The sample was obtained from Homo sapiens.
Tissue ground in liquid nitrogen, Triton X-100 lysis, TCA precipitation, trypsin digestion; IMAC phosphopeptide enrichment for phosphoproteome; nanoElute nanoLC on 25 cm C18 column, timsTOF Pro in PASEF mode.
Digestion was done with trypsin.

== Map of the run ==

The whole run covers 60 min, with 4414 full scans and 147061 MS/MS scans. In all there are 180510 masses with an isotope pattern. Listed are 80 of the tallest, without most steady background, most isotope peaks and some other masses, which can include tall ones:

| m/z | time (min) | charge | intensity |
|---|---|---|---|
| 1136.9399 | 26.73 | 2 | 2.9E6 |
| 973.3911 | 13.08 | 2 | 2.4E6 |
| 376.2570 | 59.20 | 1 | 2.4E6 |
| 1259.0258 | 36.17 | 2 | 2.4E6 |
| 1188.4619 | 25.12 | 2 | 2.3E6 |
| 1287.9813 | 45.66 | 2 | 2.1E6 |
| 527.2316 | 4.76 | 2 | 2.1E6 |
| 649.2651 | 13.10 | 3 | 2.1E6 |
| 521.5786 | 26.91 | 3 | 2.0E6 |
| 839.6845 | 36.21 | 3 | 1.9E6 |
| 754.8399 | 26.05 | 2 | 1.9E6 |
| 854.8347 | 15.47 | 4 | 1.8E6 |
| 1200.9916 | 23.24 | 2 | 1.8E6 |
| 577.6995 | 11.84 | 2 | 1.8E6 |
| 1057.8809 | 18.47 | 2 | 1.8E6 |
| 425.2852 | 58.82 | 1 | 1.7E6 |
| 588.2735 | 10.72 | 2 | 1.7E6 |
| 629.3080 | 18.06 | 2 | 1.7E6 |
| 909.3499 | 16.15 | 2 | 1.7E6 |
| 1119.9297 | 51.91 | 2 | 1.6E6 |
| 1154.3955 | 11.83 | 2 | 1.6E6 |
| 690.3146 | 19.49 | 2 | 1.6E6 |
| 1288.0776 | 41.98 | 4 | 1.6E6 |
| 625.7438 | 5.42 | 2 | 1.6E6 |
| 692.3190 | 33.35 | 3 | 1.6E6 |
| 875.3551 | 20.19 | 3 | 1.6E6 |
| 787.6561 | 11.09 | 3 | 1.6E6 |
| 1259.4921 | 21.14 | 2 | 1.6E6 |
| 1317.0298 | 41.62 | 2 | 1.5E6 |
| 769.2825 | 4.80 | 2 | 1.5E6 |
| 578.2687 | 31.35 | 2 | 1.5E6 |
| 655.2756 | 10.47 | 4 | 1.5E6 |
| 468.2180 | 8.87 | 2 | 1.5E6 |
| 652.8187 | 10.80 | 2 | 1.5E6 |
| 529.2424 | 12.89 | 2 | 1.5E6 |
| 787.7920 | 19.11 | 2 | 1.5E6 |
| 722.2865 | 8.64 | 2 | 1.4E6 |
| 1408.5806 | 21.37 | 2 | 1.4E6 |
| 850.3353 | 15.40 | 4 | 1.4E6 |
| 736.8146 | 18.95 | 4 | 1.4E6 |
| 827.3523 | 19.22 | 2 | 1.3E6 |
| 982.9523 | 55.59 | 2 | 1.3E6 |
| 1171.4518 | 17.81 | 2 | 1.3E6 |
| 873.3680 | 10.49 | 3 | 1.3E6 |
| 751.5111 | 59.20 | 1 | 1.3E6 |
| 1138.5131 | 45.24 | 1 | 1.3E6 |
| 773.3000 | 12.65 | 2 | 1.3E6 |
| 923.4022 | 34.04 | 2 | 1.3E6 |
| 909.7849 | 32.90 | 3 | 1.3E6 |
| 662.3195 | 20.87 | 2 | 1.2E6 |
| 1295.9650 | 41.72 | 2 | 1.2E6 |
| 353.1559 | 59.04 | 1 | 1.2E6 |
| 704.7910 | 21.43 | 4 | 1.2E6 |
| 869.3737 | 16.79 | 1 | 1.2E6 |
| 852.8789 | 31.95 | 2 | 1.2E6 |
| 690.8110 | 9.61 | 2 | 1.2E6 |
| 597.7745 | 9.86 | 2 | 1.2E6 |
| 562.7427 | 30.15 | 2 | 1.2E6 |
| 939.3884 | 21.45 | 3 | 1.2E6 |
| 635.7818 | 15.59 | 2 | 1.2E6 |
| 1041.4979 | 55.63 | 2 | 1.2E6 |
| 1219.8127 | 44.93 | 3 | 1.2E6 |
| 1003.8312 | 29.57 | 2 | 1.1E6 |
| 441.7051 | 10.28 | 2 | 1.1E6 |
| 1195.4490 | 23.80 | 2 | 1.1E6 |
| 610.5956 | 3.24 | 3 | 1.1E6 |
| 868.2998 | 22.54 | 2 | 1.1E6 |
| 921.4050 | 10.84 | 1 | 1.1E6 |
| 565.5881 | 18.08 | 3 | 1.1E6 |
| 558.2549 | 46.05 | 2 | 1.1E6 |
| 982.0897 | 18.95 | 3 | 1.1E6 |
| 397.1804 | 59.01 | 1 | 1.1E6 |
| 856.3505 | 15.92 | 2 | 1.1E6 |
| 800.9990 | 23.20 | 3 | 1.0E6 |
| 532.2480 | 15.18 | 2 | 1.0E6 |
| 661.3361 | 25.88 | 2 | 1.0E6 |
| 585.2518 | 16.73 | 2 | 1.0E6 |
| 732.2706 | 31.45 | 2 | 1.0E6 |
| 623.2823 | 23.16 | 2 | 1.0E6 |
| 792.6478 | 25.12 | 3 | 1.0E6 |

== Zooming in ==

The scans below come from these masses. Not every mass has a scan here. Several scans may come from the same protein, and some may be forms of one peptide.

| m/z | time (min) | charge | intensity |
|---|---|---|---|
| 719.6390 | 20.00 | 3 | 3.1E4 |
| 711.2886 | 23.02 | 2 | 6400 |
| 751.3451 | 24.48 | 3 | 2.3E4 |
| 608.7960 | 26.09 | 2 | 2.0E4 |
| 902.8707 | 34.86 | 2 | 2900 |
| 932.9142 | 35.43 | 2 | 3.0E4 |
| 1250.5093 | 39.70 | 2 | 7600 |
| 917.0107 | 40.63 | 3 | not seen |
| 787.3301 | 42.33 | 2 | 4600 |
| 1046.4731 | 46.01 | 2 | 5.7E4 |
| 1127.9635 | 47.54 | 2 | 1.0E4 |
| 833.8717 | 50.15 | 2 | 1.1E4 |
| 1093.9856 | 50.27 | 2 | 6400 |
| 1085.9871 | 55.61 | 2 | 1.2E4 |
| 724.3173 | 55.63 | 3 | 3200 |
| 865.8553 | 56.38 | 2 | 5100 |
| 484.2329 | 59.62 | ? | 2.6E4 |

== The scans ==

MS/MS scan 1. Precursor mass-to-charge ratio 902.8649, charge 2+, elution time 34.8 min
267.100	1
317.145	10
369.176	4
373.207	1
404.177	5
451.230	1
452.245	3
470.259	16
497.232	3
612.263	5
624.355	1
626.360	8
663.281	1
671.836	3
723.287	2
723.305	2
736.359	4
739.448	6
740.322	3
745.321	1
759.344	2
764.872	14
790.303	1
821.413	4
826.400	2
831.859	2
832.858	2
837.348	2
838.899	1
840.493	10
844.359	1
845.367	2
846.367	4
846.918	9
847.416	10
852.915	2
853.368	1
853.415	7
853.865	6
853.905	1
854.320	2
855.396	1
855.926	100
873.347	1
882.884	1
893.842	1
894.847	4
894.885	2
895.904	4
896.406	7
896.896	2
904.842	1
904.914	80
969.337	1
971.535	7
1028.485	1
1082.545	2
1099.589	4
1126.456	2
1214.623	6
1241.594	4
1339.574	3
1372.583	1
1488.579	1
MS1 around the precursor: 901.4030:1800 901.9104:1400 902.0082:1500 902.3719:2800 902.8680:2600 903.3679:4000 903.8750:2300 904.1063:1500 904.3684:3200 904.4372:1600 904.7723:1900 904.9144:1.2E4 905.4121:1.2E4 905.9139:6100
Best match: SYIGSNHSS(+79.97)LGSMSPSN (moderate, 70%); SYIGSNHS(+79.97)SLGSMSPSN (very low, 5%); another sequence or form (very low, 25%)
The fragments leave the site open.
Fragment matches for the first candidate:
  317.145 y3
  404.177 y4
  759.344 b7
  846.367 b8
  1028.485 b10-98
  1126.456 b10
  1488.579 b14

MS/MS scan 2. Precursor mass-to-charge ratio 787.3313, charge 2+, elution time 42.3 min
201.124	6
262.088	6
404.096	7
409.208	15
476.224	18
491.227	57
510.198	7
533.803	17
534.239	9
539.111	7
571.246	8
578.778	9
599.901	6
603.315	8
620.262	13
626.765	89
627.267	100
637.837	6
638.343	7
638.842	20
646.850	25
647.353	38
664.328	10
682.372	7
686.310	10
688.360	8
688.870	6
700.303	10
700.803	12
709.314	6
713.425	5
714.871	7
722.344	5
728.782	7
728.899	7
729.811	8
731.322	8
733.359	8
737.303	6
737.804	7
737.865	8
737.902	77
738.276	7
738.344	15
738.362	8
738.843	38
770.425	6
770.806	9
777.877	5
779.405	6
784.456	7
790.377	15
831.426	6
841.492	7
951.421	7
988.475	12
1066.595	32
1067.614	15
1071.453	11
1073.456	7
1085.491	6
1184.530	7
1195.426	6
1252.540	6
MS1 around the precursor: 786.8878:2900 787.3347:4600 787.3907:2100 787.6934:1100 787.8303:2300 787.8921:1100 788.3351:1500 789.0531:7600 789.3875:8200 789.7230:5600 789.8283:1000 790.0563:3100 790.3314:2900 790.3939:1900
Best match: SSFPS(+79.97)PTGLEPSC(+57.02)K (very high, 99%)
Fragment matches:
  491.227 y4
  620.262 y5
  626.765 y11^2
  627.267 y11^2 13C
  686.310 b7-98
  700.303 y12^2
  700.803 y12^2 13C
  733.359 y6
  738.344 precursor-98^2
  790.377 y7
  988.475 y9
  1252.540 y11

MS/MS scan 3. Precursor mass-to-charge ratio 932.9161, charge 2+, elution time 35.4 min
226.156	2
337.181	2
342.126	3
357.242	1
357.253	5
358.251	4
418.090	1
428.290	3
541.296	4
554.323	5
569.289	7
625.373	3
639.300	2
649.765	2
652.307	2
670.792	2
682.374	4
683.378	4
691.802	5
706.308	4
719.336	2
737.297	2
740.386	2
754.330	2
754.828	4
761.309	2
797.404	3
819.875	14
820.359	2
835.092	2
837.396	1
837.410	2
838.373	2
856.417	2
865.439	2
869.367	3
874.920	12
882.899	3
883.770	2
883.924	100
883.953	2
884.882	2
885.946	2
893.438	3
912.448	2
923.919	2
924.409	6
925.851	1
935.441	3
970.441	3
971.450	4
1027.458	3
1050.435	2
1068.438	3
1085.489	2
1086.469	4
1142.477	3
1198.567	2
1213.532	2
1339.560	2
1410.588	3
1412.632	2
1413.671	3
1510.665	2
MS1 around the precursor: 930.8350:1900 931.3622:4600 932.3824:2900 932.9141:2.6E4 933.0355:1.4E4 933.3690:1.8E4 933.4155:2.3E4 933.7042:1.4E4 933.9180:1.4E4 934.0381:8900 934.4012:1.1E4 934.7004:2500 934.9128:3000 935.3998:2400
Best match: KPEDVLDDDDAGS(+79.97)APLK (very high, 99%)
Fragment matches:
  226.156 b2
  337.181 b3-18
  357.253 y3
  428.290 y4
  541.296 a5
  554.323 y6-98
  569.289 b5
  625.373 y7-98
  652.307 y6
  682.374 b6
  706.308 y7-17
  740.386 y8-98
  754.330 b15-98^2
  754.828 b15-98^2 13C
  797.404 b7
  819.875 y16-98^2
  820.359 y8-18
  838.373 y8
  883.924 precursor-98^2
  912.448 b8
  923.919 precursor-18^2
  924.409 precursor-17^2
  970.441 y10-98
  1027.458 b9
  1068.438 y10
  1085.489 y11-98
  1142.477 b10
  1198.567 y12-98
  1213.532 b11
  1339.560 b13-98
  1410.588 b14-98
  1412.632 y14-98

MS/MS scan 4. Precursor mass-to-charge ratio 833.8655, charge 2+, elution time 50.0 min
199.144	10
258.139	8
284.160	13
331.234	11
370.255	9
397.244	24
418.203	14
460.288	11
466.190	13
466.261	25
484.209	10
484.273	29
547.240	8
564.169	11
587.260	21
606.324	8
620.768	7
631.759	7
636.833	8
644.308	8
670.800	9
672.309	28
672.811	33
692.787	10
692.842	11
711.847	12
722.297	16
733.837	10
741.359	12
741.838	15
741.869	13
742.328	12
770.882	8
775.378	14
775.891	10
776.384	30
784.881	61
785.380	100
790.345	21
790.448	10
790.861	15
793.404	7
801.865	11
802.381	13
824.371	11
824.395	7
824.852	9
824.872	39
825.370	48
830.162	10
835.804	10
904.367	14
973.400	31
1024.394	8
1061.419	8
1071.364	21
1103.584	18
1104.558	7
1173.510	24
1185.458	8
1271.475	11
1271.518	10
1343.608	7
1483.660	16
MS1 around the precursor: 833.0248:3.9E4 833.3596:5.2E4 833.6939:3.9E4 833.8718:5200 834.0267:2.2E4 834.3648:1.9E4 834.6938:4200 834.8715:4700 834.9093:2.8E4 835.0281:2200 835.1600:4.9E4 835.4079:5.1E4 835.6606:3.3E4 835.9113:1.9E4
Best match: SPPDS(+79.97)PTDALM(+15.99)QLAK (very high, 98%)
Fragment matches:
  331.234 y3
  466.190 b5-98
  564.169 b5
  606.324 y5
  644.308 y12-98^2
  692.842 y13-98^2
  741.359 y14-98^2
  741.838 y13^2
  784.881 precursor-98^2
  785.380 precursor-98^2 13C
  790.345 y14^2
  790.448 y7
  824.872 precursor-18^2
  825.370 precursor-17^2
  1061.419 b10
  1103.584 y10

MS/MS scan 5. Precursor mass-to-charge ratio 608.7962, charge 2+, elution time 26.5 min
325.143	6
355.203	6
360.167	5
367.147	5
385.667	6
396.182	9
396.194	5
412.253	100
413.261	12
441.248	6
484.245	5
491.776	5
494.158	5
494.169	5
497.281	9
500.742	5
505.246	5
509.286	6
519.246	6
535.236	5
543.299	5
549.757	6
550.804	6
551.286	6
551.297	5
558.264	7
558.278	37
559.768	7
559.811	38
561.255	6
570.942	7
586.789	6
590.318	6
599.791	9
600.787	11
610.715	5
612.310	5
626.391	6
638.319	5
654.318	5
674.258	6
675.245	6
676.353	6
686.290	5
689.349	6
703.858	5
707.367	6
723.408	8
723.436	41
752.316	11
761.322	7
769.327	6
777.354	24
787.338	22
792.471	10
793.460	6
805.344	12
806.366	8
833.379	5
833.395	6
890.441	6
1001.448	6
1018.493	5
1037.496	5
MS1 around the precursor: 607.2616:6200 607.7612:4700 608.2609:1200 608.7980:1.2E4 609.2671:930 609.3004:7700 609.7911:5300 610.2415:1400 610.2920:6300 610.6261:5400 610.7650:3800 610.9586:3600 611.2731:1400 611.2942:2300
Best match: TPQS(+79.97)PTLPPAK (very high, 99%)
Fragment matches:
  396.182 b4-98
  412.253 y4
  494.169 b4
  500.742 y9-18^2
  509.286 y10-98^2
  549.757 y10-17^2
  558.278 y10^2
  559.811 precursor-98^2
  599.791 precursor-18^2
  626.391 y6
  674.258 b6-18
  675.245 b6-17
  707.367 b7-98
  723.436 y7
  777.354 a7
  787.338 b7-18
  792.471 y8-98
  805.344 b7
  890.441 y8
  1018.493 y9

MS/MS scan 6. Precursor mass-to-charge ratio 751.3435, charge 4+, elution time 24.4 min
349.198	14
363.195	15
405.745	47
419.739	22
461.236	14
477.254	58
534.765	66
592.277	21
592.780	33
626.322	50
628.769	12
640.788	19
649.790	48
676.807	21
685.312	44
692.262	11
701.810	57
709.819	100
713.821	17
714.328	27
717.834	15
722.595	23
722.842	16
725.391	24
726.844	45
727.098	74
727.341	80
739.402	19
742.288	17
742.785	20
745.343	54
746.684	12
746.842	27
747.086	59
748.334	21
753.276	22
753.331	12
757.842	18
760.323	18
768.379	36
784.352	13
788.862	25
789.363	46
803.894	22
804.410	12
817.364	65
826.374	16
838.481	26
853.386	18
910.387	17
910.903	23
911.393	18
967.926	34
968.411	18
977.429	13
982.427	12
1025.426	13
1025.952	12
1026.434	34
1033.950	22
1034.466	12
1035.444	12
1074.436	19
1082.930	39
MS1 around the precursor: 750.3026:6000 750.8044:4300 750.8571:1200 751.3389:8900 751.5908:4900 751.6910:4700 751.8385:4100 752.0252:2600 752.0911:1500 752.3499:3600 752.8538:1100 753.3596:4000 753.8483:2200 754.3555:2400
Best match: RKPEDVLDDDDAGSAPLKS(+79.97)SGQHQNDK (low, 50%); RKPEDVLDDDDAGSAPLKSS(+79.97)GQHQNDK (low, 45%)
The fragments leave the site open.
Fragment matches for the first candidate:
  363.195 b6^2
  419.739 b7^2
  477.254 b8^2
  534.765 b9^2
  592.277 b10^2
  626.322 b5
  640.788 b11-18^2
  649.790 b11^2
  676.807 b12-17^2
  685.312 b12^2
  709.819 y12^2
  713.821 b13^2
  714.328 b13^2 13C
  725.391 b6
  726.844 precursor-98^4
  727.098 precursor-98^4 13C
  745.343 y13^2
  746.842 precursor-18^4
  747.086 precursor-17^4
  748.334 b14-18^2
  768.379 y15-98^2
  784.352 b15-17^2
  788.862 y14^2
  789.363 y14^2 13C
  803.894 y16-98^2
  817.364 y15^2
  826.374 y7
  838.481 b7
  910.387 y17^2
  967.926 y18^2
  982.427 y9-98
  1025.426 y19^2
  1033.950 y20-98^2
  1074.436 y20-17^2
  1082.930 y20^2

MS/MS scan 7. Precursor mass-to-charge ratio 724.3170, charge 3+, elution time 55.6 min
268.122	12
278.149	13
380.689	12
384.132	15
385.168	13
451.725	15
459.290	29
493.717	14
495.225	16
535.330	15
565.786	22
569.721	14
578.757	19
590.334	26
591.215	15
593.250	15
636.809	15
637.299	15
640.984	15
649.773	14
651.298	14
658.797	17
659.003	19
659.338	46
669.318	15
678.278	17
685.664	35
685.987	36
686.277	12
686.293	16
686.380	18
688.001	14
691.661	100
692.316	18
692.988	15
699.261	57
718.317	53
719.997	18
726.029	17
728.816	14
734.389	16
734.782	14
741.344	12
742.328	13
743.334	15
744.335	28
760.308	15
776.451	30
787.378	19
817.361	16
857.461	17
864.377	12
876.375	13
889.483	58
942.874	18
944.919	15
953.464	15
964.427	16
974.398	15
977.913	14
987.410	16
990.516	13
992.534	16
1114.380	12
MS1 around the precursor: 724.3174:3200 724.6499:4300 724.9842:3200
Best match: GAGVRS(+79.97)PPDS(+79.97)PTDALMQLAK (high, 90%)
Fragment matches:
  459.290 y4
  493.717 b10-98^2
  590.334 y5
  591.215 b11^2
  686.380 y6-17
  691.661 precursor-98^3
  699.261 b13^2
  718.317 precursor-18^3
  734.782 b14^2
  742.328 b15-98^2
  889.483 y8
  990.516 y9

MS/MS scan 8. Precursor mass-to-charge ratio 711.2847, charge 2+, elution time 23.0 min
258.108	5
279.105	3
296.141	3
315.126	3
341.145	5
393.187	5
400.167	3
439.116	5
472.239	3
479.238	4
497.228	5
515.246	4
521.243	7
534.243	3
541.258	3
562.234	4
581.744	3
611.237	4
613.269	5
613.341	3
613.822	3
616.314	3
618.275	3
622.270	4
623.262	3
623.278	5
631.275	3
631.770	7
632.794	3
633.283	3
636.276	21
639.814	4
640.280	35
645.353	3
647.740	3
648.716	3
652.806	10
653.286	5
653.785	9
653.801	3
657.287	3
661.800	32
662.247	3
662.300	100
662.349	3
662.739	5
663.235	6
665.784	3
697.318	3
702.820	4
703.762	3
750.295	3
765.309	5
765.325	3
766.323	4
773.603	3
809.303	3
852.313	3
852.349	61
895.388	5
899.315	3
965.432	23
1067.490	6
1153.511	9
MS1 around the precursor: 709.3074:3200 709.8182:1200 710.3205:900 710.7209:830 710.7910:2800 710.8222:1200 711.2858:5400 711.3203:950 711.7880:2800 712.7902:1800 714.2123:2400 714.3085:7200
Best match: TS(+79.97)STLSEDQMSR (moderate, 70%); T(+79.97)SSTLSEDQMSR (very low, 25%)
The fragments leave the site open.
Fragment matches for the first candidate:
  258.108 b3-98
  393.187 y3
  439.116 b4-18
  472.239 b5-98
  521.243 y4
  636.276 y5
  662.300 precursor-98^2
  765.325 y6
  852.349 y7
  965.432 y8
  1153.511 y10

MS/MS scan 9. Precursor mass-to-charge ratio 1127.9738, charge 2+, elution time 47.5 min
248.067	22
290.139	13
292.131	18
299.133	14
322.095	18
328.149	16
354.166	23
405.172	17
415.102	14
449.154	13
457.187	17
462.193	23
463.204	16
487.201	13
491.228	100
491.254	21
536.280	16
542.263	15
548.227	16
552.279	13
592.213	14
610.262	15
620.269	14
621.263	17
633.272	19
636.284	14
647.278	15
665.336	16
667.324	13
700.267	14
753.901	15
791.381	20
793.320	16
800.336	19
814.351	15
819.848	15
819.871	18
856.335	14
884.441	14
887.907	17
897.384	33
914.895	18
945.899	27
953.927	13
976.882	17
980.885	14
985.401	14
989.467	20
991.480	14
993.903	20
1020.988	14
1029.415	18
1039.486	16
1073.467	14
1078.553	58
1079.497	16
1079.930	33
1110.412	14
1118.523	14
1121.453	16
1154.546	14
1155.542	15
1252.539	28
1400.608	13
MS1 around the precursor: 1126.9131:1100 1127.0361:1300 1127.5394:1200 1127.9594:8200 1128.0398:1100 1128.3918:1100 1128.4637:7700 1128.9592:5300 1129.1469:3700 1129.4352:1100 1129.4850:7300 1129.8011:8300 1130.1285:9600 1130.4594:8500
Against scan 2, the neutral mass is about 681.28 Da heavier. The peaks in common include scan 2's y4, y5 and y11.
Best match: YSNPGYSSFPS(+79.97)PTGLEPSC(+57.02)K (moderate, 65%); YSNPGYSSFPSPT(+79.97)GLEPSC(+57.02)K (very low, 20%); another sequence or form (very low, 15%)
The fragments leave the site open.
Fragment matches for the first candidate:
  299.133 internal SNP
  405.172 internal PGYS
  462.193 b4
  491.228 y4
  620.269 y5
  819.871 y15-98^2
  856.335 b8
  897.384 y16^2
  945.899 y17^2
  953.927 y18-98^2
  985.401 b9-18
  993.903 y18-18^2
  1154.546 y11-98
  1155.542 y11-98 13C
  1252.539 y11

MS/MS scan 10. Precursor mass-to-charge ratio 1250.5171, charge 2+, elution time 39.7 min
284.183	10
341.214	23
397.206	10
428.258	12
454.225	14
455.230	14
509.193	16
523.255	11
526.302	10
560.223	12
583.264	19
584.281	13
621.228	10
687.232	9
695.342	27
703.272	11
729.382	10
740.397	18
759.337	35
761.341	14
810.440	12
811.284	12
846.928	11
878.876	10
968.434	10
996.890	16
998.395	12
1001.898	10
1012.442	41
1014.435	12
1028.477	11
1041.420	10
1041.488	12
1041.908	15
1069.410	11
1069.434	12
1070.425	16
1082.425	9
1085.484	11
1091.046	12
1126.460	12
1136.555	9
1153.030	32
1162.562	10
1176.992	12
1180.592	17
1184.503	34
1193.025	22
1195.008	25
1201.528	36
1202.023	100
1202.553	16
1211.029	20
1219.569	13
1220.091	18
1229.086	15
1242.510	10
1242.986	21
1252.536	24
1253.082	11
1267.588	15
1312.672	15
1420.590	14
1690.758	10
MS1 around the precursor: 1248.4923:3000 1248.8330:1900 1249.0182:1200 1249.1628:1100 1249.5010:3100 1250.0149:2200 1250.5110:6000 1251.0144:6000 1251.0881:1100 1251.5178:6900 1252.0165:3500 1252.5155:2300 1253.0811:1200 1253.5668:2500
Best match: SYIGSNHS(+79.97)SLGSMSPSNMEGYSK (low, 60%); SYIGSNHSS(+79.97)LGSMSPSNMEGYSK (very low, 15%); SYIGSNHSSLGSMS(+79.97)PSNMEGYSK (very low, 10%); another sequence or form (very low, 15%)
The fragments leave the site open.
Fragment matches for the first candidate:
  397.206 y3
  454.225 y4
  583.264 y5
  759.337 b7
  996.890 y18^2
  1012.442 y9
  1028.477 b10-98
  1082.425 y10-17
  1085.484 b11-98
  1126.460 b10
  1201.528 precursor-98^2
  1202.023 precursor-98^2 13C

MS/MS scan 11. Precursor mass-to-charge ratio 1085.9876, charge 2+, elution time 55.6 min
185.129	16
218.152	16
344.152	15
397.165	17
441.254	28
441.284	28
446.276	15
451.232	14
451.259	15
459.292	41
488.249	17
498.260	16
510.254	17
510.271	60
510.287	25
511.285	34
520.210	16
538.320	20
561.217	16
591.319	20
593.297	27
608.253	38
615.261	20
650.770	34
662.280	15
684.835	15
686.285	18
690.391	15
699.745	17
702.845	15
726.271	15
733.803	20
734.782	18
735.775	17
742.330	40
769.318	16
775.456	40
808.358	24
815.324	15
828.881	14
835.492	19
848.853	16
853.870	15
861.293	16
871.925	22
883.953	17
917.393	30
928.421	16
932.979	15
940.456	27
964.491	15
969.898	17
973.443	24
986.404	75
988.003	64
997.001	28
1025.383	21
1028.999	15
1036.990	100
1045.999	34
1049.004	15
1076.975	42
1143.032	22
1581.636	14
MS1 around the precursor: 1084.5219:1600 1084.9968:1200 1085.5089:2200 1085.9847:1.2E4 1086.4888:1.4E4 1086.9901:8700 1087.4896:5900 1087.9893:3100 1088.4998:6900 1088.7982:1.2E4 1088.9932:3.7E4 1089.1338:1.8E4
Best match: GAGVRS(+79.97)PPDS(+79.97)PTDALMQLAK (high, 85%); another sequence or form (very low, 15%)
Fragment matches:
  218.152 y2
  441.254 b5
  441.284 y4-18
  459.292 y4
  498.260 internal PTDAL
  510.271 b6-98
  608.253 b6
  684.835 y13-98^2
  726.271 b14-17^2
  734.782 b14^2
  742.330 b15-98^2
  917.393 b9
  928.421 b18-98^2
  986.404 b10-98
  1036.990 precursor-98^2
  1076.975 precursor-18^2
  1581.636 b15

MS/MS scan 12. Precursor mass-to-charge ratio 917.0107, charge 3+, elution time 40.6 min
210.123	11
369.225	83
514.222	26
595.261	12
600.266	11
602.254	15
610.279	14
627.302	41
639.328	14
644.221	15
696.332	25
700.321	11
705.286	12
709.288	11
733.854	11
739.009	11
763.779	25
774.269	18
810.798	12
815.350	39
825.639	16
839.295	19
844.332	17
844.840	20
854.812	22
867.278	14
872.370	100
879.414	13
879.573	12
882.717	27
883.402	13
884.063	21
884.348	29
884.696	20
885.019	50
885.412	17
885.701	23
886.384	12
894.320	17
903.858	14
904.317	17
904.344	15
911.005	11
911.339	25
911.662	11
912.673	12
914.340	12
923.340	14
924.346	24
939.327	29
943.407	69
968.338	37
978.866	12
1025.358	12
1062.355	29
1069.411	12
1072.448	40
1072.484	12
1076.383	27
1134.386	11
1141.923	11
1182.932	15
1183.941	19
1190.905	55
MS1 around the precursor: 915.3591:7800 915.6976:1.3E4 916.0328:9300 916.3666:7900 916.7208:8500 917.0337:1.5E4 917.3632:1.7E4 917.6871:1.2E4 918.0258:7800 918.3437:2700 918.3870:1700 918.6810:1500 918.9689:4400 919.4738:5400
Best match: unidentified

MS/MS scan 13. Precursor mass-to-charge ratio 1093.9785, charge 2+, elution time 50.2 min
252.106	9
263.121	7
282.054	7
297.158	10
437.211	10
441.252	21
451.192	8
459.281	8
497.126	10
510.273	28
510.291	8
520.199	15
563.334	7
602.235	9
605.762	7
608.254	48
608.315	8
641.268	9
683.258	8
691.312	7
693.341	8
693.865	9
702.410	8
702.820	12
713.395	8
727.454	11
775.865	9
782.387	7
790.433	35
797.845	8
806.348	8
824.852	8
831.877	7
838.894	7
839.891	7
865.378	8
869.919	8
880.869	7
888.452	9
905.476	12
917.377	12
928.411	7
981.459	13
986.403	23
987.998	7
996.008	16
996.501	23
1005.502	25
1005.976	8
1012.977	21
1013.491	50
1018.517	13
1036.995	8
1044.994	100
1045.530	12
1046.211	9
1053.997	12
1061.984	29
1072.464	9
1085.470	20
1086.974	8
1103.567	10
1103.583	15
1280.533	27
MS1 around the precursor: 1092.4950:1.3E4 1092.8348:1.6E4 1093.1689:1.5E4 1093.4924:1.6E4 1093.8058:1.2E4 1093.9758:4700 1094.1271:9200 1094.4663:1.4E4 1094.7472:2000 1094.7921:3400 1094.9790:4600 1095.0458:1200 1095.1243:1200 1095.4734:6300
Compared with scan 11, the neutral mass is about 15.98 Da heavier. Shared peaks include that scan's b5, b6 and b9.
Best match: GAGVRS(+79.97)PPDS(+79.97)PTDALM(+15.99)QLAK (high, 90%)
Fragment matches:
  441.252 b5
  510.273 b6-98
  608.254 b6
  824.852 y15-98^2
  888.452 y8-17
  905.476 y8
  917.377 b9
  986.403 b10-98
  1044.994 precursor-98^2
  1061.984 precursor-64^2
  1085.470 precursor-17^2
  1103.583 y10

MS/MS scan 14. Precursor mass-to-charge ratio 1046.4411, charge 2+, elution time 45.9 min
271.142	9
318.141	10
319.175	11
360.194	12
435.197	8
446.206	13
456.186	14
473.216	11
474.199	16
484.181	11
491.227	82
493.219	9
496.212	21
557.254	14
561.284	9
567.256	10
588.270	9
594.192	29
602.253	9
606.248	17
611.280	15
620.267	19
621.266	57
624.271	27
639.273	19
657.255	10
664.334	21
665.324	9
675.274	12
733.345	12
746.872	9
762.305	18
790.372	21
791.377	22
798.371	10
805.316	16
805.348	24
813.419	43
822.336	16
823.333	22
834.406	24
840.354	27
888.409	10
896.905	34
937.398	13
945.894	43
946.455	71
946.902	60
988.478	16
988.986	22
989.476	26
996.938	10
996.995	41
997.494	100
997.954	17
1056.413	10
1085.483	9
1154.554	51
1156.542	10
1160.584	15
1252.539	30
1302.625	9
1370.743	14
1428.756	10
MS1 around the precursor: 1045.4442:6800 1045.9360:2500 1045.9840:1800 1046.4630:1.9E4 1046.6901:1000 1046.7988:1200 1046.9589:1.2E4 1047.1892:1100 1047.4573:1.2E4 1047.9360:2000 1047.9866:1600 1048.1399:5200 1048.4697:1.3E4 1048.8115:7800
Relative to scan 2, this peptide measures about 518.22 Da heavier. Shared peaks include scan 2's y4, y5, y6, y7, y9 and y11.
Best match: SNPGYSSFPS(+79.97)PTGLEPSC(+57.02)K (very high, 98%)
Fragment matches:
  271.142 a3
  318.141 internal PGY
  473.216 y4-18
  474.199 y4-17
  491.227 y4
  602.253 y5-18
  606.248 b6
  620.267 y5
  639.273 internal PGYSSF
  675.274 b7-18
  733.345 y6
  790.372 y7
  822.336 b8-18
  823.333 b8-17
  840.354 b8
  896.905 y17-98^2
  937.398 b9
  945.894 y17^2
  988.478 y9
  1154.554 y11-98
  1252.539 y11

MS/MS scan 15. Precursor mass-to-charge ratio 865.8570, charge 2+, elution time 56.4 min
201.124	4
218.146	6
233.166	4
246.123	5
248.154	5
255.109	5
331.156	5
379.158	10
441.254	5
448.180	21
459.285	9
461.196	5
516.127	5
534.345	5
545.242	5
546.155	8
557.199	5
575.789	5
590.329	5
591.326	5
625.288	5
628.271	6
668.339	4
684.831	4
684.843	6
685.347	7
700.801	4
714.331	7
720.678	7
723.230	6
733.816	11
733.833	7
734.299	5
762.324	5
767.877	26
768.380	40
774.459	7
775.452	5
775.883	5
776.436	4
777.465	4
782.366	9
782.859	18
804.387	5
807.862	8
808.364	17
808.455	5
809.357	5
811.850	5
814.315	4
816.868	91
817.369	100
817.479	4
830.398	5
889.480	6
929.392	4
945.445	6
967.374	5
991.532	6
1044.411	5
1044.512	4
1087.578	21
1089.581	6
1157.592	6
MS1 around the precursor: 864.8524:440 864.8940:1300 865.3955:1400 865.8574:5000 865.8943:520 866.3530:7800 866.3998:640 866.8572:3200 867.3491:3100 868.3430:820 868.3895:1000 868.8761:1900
Against scan 7, the neutral mass is about 440.23 Da lighter. Shared peaks include that scan's y4, y5 and y8.
Best match: S(+79.97)PPDS(+79.97)PTDALMQLAK (very high, 99%)
Fragment matches:
  201.124 y2-17
  218.146 y2
  379.158 b4-98
  459.285 y4
  546.155 b5-98
  590.329 y5
  684.843 y13-98^2
  685.347 y13-98^2 13C
  733.833 y13^2
  774.459 y7
  782.366 y14^2
  816.868 precursor-98^2
  817.369 precursor-98^2 13C
  889.480 y8
  1087.578 y10

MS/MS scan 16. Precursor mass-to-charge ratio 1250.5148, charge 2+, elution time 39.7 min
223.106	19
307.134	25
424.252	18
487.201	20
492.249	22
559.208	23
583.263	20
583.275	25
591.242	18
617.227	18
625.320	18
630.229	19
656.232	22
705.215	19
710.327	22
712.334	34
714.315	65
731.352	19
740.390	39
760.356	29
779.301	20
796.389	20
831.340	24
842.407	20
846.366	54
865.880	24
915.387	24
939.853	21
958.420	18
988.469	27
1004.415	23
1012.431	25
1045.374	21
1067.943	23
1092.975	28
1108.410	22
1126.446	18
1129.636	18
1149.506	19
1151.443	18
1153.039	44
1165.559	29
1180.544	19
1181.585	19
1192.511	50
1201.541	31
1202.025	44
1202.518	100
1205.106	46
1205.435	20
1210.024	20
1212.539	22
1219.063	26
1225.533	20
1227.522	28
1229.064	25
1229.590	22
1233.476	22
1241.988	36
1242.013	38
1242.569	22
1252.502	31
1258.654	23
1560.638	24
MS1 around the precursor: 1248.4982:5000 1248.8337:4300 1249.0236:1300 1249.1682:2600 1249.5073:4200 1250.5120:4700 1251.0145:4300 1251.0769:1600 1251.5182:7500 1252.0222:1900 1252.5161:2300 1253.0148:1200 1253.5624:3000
Best match: S(+79.97)YIGSNHSSLGSMSPSNMEGYSK (low, 40%); SYIGSNHSS(+79.97)LGSMSPSNMEGYSK (very low, 10%); another sequence or form (low, 50%)
The fragments leave the site open.
Fragment matches for the first candidate:
  583.275 y5
  714.315 y6
  915.387 y8
  1012.431 y9
  1126.446 b10
  1201.541 precursor-98^2
  1241.988 precursor-17^2
  1252.502 b12-18

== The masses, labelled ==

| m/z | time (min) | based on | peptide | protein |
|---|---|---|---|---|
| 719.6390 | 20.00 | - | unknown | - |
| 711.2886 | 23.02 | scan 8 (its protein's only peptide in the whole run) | TS(+79.97)STLSEDQMSR (site uncertain) | PIK3C3 (rests on one peptide) |
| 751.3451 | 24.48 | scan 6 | RKPEDVLDDDDAGSAPLKS(+79.97)SGQHQNDK (site uncertain) | BSG |
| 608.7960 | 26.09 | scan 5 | TPQS(+79.97)PTLPPAK | CXADR |
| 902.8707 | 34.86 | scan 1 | SYIGSNHSS(+79.97)LGSMSPSN (uncertain) | CXADR, if the peptide is right |
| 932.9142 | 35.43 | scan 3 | KPEDVLDDDDAGS(+79.97)APLK | BSG |
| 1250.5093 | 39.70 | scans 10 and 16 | SYIGSNHS(+79.97)SLGSMSPSNMEGYSK (site uncertain) | CXADR |
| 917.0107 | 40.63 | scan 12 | unknown | - |
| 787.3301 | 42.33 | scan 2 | SSFPS(+79.97)PTGLEPSC(+57.02)K | RFFL |
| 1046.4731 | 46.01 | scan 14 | SNPGYSSFPS(+79.97)PTGLEPSC(+57.02)K | RFFL |
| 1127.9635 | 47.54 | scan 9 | YSNPGYSSFPS(+79.97)PTGLEPSC(+57.02)K (site uncertain) | RFFL |
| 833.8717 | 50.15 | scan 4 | SPPDS(+79.97)PTDALM(+15.99)QLAK | TLN1 |
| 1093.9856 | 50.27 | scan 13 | GAGVRS(+79.97)PPDS(+79.97)PTDALM(+15.99)QLAK | TLN1 |
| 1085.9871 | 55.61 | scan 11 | GAGVRS(+79.97)PPDS(+79.97)PTDALMQLAK | TLN1 |
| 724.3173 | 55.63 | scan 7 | GAGVRS(+79.97)PPDS(+79.97)PTDALMQLAK | TLN1 |
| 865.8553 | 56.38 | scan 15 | S(+79.97)PPDS(+79.97)PTDALMQLAK | TLN1 |
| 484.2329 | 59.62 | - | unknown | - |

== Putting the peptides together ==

- Scans 2, 9 and 14: 3 peptides of E3 ubiquitin-protein ligase rififylin (RFFL, Q8WZ73). These scans cover residues 29-48 of its 363 residues.
- Scans 3 and 6: 2 peptides of Basigin (BSG, P35613). These scans cover residues 349-375 of its 385 residues.
- Scans 4, 7, 11, 13 and 15: 2 peptides of Isoform 2 of Talin-1 (TLN1, Q9Y490-2). These scans cover residues 671-690 of its 2558 residues.
- Scans 5 and 10: 2 peptides of Coxsackievirus and adenovirus receptor (CXADR, P78310). These scans cover residues 293-315 and 329-339 of its 365 residues. Scans 1 and 16 may belong here too.